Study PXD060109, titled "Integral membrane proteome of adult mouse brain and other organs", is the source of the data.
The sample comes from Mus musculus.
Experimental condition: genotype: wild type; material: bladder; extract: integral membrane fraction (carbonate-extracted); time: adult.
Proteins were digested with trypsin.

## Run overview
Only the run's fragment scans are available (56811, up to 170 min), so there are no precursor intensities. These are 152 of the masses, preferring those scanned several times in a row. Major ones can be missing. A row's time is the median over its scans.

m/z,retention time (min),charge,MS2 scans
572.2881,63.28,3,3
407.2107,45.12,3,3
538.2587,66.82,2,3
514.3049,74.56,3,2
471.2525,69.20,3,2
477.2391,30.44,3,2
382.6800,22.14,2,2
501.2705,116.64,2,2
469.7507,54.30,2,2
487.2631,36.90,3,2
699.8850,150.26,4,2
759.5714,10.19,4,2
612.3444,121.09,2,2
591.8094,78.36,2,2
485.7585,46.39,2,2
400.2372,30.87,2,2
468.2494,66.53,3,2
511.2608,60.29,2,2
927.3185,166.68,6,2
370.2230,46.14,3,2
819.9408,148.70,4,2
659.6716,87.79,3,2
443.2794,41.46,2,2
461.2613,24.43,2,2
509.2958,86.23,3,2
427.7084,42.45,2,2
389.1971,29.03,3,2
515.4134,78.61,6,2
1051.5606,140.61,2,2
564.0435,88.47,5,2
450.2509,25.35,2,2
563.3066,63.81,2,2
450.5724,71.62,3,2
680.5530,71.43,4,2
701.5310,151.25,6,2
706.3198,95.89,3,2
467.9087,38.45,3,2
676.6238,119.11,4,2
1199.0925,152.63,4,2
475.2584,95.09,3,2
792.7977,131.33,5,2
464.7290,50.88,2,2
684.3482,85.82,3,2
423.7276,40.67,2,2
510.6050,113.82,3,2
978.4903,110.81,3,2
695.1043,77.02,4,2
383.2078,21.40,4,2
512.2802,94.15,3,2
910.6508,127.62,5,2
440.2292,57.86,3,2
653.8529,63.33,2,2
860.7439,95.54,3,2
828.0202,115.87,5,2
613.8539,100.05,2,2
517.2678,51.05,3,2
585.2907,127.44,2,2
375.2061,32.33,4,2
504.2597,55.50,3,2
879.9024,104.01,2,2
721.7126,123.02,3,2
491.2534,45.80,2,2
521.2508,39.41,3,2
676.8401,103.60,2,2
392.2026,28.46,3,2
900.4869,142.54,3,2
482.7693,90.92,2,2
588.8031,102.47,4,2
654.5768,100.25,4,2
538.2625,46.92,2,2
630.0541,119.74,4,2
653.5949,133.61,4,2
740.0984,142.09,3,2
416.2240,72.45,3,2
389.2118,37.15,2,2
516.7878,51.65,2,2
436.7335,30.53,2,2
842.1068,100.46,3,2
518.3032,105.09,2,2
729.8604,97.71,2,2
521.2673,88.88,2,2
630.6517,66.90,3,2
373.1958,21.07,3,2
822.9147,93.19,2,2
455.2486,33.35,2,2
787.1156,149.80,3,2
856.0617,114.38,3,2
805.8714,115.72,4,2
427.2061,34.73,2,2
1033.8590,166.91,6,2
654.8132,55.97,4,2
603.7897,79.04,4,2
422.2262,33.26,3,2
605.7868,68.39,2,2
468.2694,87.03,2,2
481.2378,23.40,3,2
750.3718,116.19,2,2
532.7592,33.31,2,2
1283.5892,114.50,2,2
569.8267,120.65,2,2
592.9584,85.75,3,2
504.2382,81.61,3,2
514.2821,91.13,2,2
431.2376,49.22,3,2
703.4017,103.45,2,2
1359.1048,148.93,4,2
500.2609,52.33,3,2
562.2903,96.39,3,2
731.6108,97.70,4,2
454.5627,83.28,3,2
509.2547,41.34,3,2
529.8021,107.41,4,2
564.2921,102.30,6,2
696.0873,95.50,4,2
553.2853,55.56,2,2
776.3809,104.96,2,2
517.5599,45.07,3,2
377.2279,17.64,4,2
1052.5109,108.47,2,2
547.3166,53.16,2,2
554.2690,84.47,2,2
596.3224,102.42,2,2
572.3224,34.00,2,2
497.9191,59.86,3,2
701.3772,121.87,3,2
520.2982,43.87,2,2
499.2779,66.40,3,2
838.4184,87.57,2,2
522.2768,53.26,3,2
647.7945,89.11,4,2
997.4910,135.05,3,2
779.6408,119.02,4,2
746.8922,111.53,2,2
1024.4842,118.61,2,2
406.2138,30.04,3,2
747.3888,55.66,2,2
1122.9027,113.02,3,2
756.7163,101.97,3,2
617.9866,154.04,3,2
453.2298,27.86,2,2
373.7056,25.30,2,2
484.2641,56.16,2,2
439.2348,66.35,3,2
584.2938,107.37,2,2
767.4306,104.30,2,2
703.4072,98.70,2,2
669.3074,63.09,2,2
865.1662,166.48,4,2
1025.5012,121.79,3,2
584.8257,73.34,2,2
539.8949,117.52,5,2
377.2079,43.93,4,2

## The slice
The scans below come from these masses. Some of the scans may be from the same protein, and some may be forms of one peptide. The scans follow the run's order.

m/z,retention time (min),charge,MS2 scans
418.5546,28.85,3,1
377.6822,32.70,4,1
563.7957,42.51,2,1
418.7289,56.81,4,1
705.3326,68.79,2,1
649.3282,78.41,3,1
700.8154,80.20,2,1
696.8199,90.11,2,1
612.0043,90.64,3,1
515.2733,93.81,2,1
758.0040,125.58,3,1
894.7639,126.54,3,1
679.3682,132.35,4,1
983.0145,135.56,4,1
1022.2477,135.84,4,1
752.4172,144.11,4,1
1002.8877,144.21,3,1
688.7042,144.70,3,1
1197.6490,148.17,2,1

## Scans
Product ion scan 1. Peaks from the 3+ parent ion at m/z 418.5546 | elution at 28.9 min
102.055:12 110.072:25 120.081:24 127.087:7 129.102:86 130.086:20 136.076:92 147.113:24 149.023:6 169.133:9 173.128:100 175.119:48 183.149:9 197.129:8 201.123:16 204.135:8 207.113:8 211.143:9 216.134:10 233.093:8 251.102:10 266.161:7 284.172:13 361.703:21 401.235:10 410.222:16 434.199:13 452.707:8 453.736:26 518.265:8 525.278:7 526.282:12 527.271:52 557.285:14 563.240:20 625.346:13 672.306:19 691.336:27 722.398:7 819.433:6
Fragment matches:
y1	175.12
y4	434.20
y5	563.24
y6	691.34
y7	819.43
y7++	410.22
y8++	453.74
y9++	527.27
b2	201.12
y9-H2O++	518.27
a2	173.13
int. SK	216.13
immonium E	102.06
immonium F	120.08
Assignment: SIFSKKEGSDR [firm, 99%]
Source protein: Dermatopontin (Dpt, Q9QZZ6)

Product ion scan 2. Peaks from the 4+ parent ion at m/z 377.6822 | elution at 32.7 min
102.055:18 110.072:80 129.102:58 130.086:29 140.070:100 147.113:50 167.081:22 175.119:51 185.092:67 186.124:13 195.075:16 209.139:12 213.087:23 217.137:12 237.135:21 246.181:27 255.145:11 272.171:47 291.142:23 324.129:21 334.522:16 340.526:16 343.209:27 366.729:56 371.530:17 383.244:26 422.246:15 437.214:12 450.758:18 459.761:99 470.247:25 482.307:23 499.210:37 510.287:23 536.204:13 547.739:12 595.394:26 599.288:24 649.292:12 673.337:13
Fragment matches:
y1	175.12
y2	272.17
y3	343.21
b8++	499.21
b9++	547.74
y2-NH3	255.15
a2	217.14
immonium H	110.07
Assignment: MLHDNRDDPAAPR [good, 90%]
Source protein: PDZ and LIM domain protein 3 (Pdlim3, O70209)

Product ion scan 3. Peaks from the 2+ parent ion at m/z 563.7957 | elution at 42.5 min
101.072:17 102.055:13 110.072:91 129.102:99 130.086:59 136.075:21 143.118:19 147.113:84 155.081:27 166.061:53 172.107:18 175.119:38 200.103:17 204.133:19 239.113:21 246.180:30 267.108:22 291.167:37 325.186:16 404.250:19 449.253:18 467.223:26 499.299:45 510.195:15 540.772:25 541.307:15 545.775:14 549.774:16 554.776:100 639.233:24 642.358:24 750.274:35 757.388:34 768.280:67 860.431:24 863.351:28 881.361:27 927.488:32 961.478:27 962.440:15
Fragment matches:
y1	147.11
y2	204.13
y3	291.17
y4	404.25
y5	541.31
y6	642.36
y7	757.39
y9	927.49
b2	200.10
y1-H2O	129.10
y1-NH3	130.09
b3-H2O	239.11
b5-H2O	467.22
a1	101.07
a2	172.11
immonium H	110.07
Assignment: QAGLDTHLSGK [firm, 99%]
Source protein: Transforming growth factor-beta-induced protein ig-h3 (Tgfbi, P82198)

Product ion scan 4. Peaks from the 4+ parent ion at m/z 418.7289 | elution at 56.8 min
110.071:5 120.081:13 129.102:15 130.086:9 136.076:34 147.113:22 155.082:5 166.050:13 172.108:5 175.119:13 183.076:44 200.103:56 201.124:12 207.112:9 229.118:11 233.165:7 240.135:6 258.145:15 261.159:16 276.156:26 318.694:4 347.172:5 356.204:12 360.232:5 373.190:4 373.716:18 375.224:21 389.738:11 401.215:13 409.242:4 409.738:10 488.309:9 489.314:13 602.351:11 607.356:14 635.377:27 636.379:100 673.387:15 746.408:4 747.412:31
Fragment matches: no assignments
Assignment: none found

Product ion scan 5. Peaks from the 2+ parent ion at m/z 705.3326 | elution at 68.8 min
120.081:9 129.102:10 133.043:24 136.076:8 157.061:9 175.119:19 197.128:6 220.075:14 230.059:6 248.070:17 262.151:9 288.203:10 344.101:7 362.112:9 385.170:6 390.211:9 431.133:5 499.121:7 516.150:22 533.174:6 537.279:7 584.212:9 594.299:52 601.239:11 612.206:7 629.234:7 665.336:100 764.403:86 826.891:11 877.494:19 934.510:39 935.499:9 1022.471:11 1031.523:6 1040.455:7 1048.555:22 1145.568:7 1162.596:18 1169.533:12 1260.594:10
Fragment matches:
y1	175.12
y2	262.15
y3	390.21
y4	537.28
y5	594.30
y6	665.34
y7	764.40
y8	877.49
y9	934.51
y10	1048.56
y11	1162.60
b2	248.07
b3	362.11
b5	533.17
y10-NH3	1031.52
y11-NH3	1145.57
b2-H2O	230.06
b3-H2O	344.10
b5-NH3	516.15
b6-NH3	629.23
a1	133.04
a2	220.08
immonium F	120.08
Assignment: C[Carbamidomethyl]SNNGLVAGFQSR [firm, 99%]
Source protein: Dermatopontin (Dpt, Q9QZZ6)

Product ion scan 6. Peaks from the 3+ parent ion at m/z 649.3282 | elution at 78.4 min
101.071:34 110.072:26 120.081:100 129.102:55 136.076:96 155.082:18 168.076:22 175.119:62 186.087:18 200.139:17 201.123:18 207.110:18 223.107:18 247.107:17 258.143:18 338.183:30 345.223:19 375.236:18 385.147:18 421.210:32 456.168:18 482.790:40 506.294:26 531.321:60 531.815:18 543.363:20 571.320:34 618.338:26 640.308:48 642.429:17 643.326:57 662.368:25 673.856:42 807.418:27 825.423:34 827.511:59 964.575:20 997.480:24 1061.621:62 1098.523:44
Fragment matches:
y1	175.12
y3	345.22
y5	543.36
y6	642.43
y8	827.51
y9	964.58
y9++	482.79
y10	1061.62
y10++	531.32
y11++	618.34
y14++	807.42
b2	186.09
y12-NH3++	673.86
b2-H2O	168.08
a1	101.07
precursor-H2O+++	643.33
immonium H	110.07
immonium F	120.08
immonium Y	136.08
Assignment: QGFSYQC[Propionamide]PHGQVVVAVR [good, 90%]
Source protein: Dermatopontin (Dpt, Q9QZZ6)

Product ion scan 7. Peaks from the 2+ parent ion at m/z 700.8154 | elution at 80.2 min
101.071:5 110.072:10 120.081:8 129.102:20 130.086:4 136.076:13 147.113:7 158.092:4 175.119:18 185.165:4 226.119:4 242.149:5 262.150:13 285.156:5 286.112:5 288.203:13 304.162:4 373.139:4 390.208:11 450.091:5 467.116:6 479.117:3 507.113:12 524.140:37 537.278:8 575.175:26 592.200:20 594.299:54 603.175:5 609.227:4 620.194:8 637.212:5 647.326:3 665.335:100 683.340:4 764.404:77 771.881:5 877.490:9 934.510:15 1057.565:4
Relative to scan 5, the neutral mass is about 9.03 Da lighter. Recurring here: scan 5's y2, y3, y4, y5, y6, y7, y8 and y9. Moved by the same mass: that scan's b5 to 524.14.
Fragment matches:
y1	175.12
y2	262.15
y3	390.21
y4	537.28
y5	594.30
y6	665.34
y7	764.40
y8	877.49
y9	934.51
b4	467.12
b5	524.14
y1-NH3	158.09
y6-H2O	647.33
b4-NH3	450.09
b5-NH3	507.11
b6-NH3	620.19
int. NGL	285.16
int. NNG	286.11
immonium Q	101.07
immonium F	120.08
Assignment: C[Trioxidation]SNNGLVAGFQSR [fair, 80%]
Source protein: Dermatopontin (Dpt, Q9QZZ6), if the peptide is right

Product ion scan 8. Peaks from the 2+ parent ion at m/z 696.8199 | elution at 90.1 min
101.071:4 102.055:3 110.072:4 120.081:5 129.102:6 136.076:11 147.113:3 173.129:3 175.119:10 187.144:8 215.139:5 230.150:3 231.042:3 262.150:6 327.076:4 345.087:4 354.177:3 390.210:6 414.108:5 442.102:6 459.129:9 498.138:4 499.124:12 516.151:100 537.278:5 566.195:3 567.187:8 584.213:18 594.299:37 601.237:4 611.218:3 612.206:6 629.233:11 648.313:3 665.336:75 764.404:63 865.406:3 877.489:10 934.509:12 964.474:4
Against scan 5, the neutral mass is about 17.03 Da lighter. The peaks in common include that scan's y2, y3, y4, y5, y6, y7, y8 and y9. Shifted by that mass: scan 5's b2 to 231.04, b3 to 345.09, b5 to 516.15.
Fragment matches:
y1	175.12
y2	262.15
y3	390.21
y4	537.28
y5	594.30
y6	665.34
y7	764.40
y8	877.49
y9	934.51
b2	231.04
b3	345.09
b4	459.13
b5	516.15
b6	629.23
y6-NH3	648.31
b3-H2O	327.08
b4-NH3	442.10
b5-H2O	498.14
b5-NH3	499.12
b6-H2O	611.22
b6-NH3	612.21
a6	601.24
immonium Q	101.07
immonium F	120.08
Assignment: C[Pyro-carbamidomethyl]SNNGLVAGFQSR [fair, 75%]
Source protein: Dermatopontin (Dpt, Q9QZZ6), if the peptide is right

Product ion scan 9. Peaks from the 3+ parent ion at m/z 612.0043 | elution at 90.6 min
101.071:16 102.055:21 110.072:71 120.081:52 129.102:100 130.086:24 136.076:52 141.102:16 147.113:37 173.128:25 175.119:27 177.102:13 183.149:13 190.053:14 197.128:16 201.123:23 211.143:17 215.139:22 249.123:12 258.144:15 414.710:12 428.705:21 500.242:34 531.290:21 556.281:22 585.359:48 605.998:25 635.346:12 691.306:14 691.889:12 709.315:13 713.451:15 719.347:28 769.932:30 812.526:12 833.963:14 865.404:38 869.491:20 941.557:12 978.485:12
Fragment matches:
y1	147.11
y5	585.36
y6	713.45
y7	812.53
y8	941.56
y14+++	531.29
b6	709.32
y1-H2O	129.10
y1-NH3	130.09
y2-H2O	258.14
b6-H2O	691.31
a1	102.06
a2	215.14
precursor-H2O+++	606.00
immonium H	110.07
Assignment: ELHDVDLAEVKPLVEK [good, 90%]
Source protein: Protein NDRG1 (Ndrg1, Q62433)

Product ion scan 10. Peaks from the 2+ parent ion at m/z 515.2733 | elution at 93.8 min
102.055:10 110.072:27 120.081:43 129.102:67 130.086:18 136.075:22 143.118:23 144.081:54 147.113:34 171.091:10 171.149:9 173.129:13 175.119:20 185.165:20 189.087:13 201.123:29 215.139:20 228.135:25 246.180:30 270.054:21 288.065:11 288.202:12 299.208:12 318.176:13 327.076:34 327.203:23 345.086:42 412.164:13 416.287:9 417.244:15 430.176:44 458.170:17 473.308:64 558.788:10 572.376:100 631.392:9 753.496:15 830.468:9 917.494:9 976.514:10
Fragment matches:
y1	147.11
y2	246.18
y4	416.29
y5	473.31
y6	572.38
b3	288.07
b4	345.09
b5	458.17
y1-H2O	129.10
y1-NH3	130.09
b3-H2O	270.05
b4-H2O	327.08
a5	430.18
int. VGA	228.14
int. GIVG	327.20
Assignment: C[Pyro-carbamidomethyl]GSGIVGAVVK [fair, 70%]
Source protein: PDZ and LIM domain protein 3 (Pdlim3, O70209), if the peptide is right

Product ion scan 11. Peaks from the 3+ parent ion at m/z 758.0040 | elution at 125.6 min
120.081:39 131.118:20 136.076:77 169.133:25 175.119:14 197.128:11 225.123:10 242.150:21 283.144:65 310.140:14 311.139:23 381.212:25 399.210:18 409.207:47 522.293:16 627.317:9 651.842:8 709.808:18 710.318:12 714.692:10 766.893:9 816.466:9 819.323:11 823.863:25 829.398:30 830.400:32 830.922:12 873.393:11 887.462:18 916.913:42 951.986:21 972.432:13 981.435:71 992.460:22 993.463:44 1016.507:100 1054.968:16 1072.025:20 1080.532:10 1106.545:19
Fragment matches:
y1	175.12
y5	819.32
y9++	709.81
y11++	823.86
y12++	873.39
y13++	916.91
y14++	981.44
y15++	1054.97
b2	311.14
y14-H2O++	972.43
b8-NH3	993.46
a2	283.14
immonium F	120.08
immonium Y	136.08
Assignment: YFESVLDREWQFYC[Propionamide]C[Carbamidomethyl]R [fair, 70%]
Source protein: Dermatopontin (Dpt, Q9QZZ6), if the peptide is right

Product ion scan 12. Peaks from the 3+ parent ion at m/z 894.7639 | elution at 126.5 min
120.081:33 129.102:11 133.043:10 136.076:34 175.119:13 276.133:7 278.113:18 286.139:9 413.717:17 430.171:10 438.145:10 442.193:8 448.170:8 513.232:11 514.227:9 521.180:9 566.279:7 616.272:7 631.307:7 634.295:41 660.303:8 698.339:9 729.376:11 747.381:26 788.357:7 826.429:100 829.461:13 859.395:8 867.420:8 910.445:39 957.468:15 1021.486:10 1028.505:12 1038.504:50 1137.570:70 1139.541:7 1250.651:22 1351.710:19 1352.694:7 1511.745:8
Fragment matches:
y6	729.38
y7	826.43
y7++	413.72
y8	957.47
y9	1028.51
b3	286.14
b8	867.42
y1-H2O	129.10
y10-NH3	1139.54
b6-H2O	631.31
int. PTNE	442.19
int. PTNEA	513.23
int. PPEEL	566.28
immonium F	120.08
immonium Y	136.08
Assignment: EGVYTVFAPTNEAFQAMPPEELNK [good, 90%]
Source protein: Transforming growth factor-beta-induced protein ig-h3 (Tgfbi, P82198)

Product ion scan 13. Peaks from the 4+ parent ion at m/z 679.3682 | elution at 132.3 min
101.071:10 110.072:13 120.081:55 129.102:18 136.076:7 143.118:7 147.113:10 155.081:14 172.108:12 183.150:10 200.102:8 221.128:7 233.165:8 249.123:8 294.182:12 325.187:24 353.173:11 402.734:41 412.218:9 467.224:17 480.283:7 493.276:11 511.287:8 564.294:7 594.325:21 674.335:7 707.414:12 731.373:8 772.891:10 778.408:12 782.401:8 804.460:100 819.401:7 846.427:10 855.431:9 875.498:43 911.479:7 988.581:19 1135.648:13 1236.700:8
Fragment matches:
y1	147.11
y2	294.18
y4	480.28
y5	594.33
y6	707.41
y7	804.46
y7++	402.73
y8	875.50
y9	988.58
y10	1135.65
y11	1236.70
b2	200.10
y1-H2O	129.10
b5-H2O	467.22
b7-H2O++	353.17
b8-NH3	819.40
b13-H2O++	674.34
b14-NH3++	731.37
b16-NH3++	855.43
b17-H2O++	911.48
a1	101.07
a2	172.11
int. TF-CO	221.13
int. TF	249.12
int. PLN	325.19
int. PLNS	412.22
int. PLNSV	511.29
immonium H	110.07
immonium F	120.08
Assignment: QAGLDTHLSGKEQLTFLAPLNSVFK [good, 90%]
Source protein: Transforming growth factor-beta-induced protein ig-h3 (Tgfbi, P82198)

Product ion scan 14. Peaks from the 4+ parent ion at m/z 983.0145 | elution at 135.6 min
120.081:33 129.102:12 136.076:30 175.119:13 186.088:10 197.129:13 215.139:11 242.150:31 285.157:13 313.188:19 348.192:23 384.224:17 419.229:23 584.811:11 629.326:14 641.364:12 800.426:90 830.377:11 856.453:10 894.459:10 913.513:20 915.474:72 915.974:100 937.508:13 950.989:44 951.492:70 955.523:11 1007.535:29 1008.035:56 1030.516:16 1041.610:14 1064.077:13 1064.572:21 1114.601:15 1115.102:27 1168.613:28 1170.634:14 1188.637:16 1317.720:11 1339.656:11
Fragment matches:
y1	175.12
y7	800.43
y8	913.51
y9	1041.61
y11	1317.72
y16++	915.47
y17++	950.99
y18++	1007.54
y19++	1064.08
y20++	1114.60
b3	242.15
b4	313.19
b5	384.22
b8	641.36
b10	856.45
b11	955.52
b11-H2O	937.51
int. GQ	186.09
int. TL-H2O	197.13
int. TL	215.14
int. GLN	285.16
immonium F	120.08
y16++ 13C	915.97
y17++ 13C	951.49
y18++ 13C	1008.04
y19++ 13C	1064.57
y20++ 13C	1115.10
Assignment: AAVAASGLNTVLEGDGQFTLLAPTNEAFEKIPAETLNR [good, 90%]
Source protein: Transforming growth factor-beta-induced protein ig-h3 (Tgfbi, P82198)

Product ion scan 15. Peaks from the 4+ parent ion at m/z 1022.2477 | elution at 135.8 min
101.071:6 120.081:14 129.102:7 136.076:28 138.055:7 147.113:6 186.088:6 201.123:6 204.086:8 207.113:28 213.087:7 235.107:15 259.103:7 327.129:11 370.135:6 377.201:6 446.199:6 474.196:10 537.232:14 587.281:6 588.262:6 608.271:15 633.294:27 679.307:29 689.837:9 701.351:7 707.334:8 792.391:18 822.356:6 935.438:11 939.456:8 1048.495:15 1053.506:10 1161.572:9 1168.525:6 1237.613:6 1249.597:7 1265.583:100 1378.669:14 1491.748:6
Fragment matches:
y1	147.11
y3	377.20
y4	537.23
y5	608.27
y6	679.31
y7	792.39
y8	939.46
y9	1053.51
y10	1168.53
y11	1265.58
y11++	633.29
y12	1378.67
y12++	689.84
y13	1491.75
b2	235.11
b7	707.33
b8	822.36
b9	935.44
b19++	1048.50
y1-H2O	129.10
a2	207.11
int. QG	186.09
int. LS	201.12
int. PD	213.09
int. SNG	259.10
int. PDN	327.13
int. PDNF	474.20
int. PDNFI	587.28
immonium Q	101.07
immonium F	120.08
immonium Y	136.08
Assignment: AYSGSQIDILIDQGKDDEFLSNGQLLPDNFIAAC[Carbamidomethyl]TEK [good, 90%]
Source protein: S-formylglutathione hydrolase (Esd, Q9R0P3)

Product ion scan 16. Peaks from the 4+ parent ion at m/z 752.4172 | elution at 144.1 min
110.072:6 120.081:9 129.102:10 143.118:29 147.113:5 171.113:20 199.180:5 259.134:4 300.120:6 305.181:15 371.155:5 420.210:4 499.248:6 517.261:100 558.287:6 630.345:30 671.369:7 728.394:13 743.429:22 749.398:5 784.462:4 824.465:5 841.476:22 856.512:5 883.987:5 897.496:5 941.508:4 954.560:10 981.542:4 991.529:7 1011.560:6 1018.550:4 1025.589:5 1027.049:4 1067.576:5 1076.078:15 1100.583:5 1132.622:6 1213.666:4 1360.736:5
Fragment matches:
y1	147.11
y3	305.18
y4	420.21
y5	517.26
y5++	259.13
y6	630.35
y7	743.43
y8	856.51
y10	1100.58
y11	1213.67
y12	1360.74
y13++	749.40
y16++	883.99
y18++	991.53
y19++	1027.05
b2	171.11
b7	728.39
b8	841.48
b9	954.56
b10	1025.59
b17++	897.50
b19++	1011.56
b20++	1076.08
b21++	1132.62
y1-H2O	129.10
y5-H2O	499.25
a2	143.12
int. PDS	300.12
int. PDSA	371.16
immonium H	110.07
immonium F	120.08
Assignment: AVISNKDILATNGVIHFIDELLIPDSAK [firm, 99%]
Source protein: Transforming growth factor-beta-induced protein ig-h3 (Tgfbi, P82198)

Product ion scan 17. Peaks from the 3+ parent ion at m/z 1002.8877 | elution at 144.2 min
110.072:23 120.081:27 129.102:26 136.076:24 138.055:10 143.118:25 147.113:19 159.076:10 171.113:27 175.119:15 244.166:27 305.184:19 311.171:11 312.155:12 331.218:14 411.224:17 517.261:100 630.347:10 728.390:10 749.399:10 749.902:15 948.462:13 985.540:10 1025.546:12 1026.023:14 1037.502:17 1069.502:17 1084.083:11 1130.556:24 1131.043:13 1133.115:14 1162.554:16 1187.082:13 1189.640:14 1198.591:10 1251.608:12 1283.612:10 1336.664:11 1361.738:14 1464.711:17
Same neutral mass as scan 16, at another charge and at about the same time. Recurring here: scan 16's b2, b7, y1, y3, y5, y6 and y13++.
Fragment matches:
y1	147.11
y3	305.18
y5	517.26
y6	630.35
y9	985.54
y13++	749.40
b2	171.11
b7	728.39
y1-H2O	129.10
a2	143.12
immonium H	110.07
immonium F	120.08
y13++ 13C	749.90
Assignment: AVISNKDILATNGVIHFIDELLIPDSAK [good, 90%]
Source protein: Transforming growth factor-beta-induced protein ig-h3 (Tgfbi, P82198)

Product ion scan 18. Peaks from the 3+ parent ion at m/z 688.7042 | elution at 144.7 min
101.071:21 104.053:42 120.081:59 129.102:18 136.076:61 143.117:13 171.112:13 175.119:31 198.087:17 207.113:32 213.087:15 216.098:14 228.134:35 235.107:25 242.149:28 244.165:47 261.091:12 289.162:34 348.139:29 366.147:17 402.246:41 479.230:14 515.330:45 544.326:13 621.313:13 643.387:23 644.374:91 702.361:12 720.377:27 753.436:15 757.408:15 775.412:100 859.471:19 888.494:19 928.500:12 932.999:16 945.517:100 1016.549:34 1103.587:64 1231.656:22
Fragment matches:
y1	175.12
y2	289.16
y3	402.25
y4	515.33
y5	644.37
y6	775.41
y7	888.49
y8	945.52
y9	1016.55
y10	1103.59
y11	1231.66
b2	235.11
b3	366.15
b4	479.23
b7	720.38
y6-H2O	757.41
y8-NH3	928.50
b3-H2O	348.14
b7-H2O	702.36
a2	207.11
int. VA-CO	143.12
int. VA	171.11
int. QS-H2O	198.09
int. QS	216.10
int. LN	228.13
int. IQ	242.15
int. ME	261.09
immonium Q	101.07
immonium M	104.05
immonium F	120.08
Assignment: FSMLVAAIQSAGLMEILNR [firm, 99%]
Source protein: Transforming growth factor-beta-induced protein ig-h3 (Tgfbi, P82198)

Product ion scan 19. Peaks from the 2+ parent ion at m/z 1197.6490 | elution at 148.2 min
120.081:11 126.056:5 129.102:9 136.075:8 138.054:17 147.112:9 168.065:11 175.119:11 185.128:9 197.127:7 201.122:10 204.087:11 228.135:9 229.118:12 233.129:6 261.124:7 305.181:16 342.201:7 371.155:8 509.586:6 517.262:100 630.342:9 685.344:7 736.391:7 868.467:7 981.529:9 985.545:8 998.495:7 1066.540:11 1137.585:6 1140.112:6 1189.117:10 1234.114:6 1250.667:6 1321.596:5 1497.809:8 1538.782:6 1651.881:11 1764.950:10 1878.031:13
Against scan 16, the neutral mass is about 612.36 Da lighter. Recurring here: scan 16's y1, y3, y5 and y6. Shifted by that mass: that scan's b8 to 229.12 (b2 here), b9 to 342.20 (b3 here).
Fragment matches:
y1	147.11
y3	305.18
y5	517.26
y6	630.34
y9	985.55
y13	1497.81
b2	229.12
b3	342.20
b7	685.34
b14	1538.78
b15	1651.88
b16	1764.95
b17	1878.03
y1-H2O	129.10
a2	201.12
precursor-NH3++	1189.12
int. LA	185.13
int. PDSA	371.16
immonium F	120.08
Assignment: DILATNGVIHFIDELLIPDSAK [firm, 99%]
Source protein: Transforming growth factor-beta-induced protein ig-h3 (Tgfbi, P82198)

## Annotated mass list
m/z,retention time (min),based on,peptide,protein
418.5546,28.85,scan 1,SIFSKKEGSDR,Dpt
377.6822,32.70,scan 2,MLHDNRDDPAAPR,Pdlim3
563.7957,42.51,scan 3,QAGLDTHLSGK,Tgfbi
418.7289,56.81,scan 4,unlabelled,-
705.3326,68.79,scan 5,C[Carbamidomethyl]SNNGLVAGFQSR,Dpt
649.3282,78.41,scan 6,QGFSYQC[Propionamide]PHGQVVVAVR,Dpt
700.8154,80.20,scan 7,C[Trioxidation]SNNGLVAGFQSR (uncertain),"Dpt, if the peptide is right"
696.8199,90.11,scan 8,C[Pyro-carbamidomethyl]SNNGLVAGFQSR (uncertain),"Dpt, if the peptide is right"
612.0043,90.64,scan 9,ELHDVDLAEVKPLVEK,Ndrg1
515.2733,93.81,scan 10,C[Pyro-carbamidomethyl]GSGIVGAVVK (uncertain),"Pdlim3, if the peptide is right"
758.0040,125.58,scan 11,YFESVLDREWQFYC[Propionamide]C[Carbamidomethyl]R (uncertain),"Dpt, if the peptide is right"
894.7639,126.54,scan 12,EGVYTVFAPTNEAFQAMPPEELNK,Tgfbi
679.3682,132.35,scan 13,QAGLDTHLSGKEQLTFLAPLNSVFK,Tgfbi
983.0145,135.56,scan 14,AAVAASGLNTVLEGDGQFTLLAPTNEAFEKIPAETLNR,Tgfbi
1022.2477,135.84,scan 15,AYSGSQIDILIDQGKDDEFLSNGQLLPDNFIAAC[Carbamidomethyl]TEK,Esd
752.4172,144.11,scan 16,AVISNKDILATNGVIHFIDELLIPDSAK,Tgfbi
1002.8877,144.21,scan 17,AVISNKDILATNGVIHFIDELLIPDSAK,Tgfbi
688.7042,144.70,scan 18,FSMLVAAIQSAGLMEILNR,Tgfbi
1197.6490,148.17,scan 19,DILATNGVIHFIDELLIPDSAK,Tgfbi

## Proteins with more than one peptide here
- Scans 1, 5 and 6: 3 peptides of Dermatopontin (Dpt, Q9QZZ6). These scans cover residues 44-71 and 106-118 of its 201 residues. Scans 7, 8 and 11 may belong here too.
- Scans 3, 12, 13, 14, 16, 17, 18 and 19: 7 peptides of Transforming growth factor-beta-induced protein ig-h3 (Tgfbi, P82198). These scans cover residues 258-295, 350-377, 397-421 and 515-557 of its 683 residues.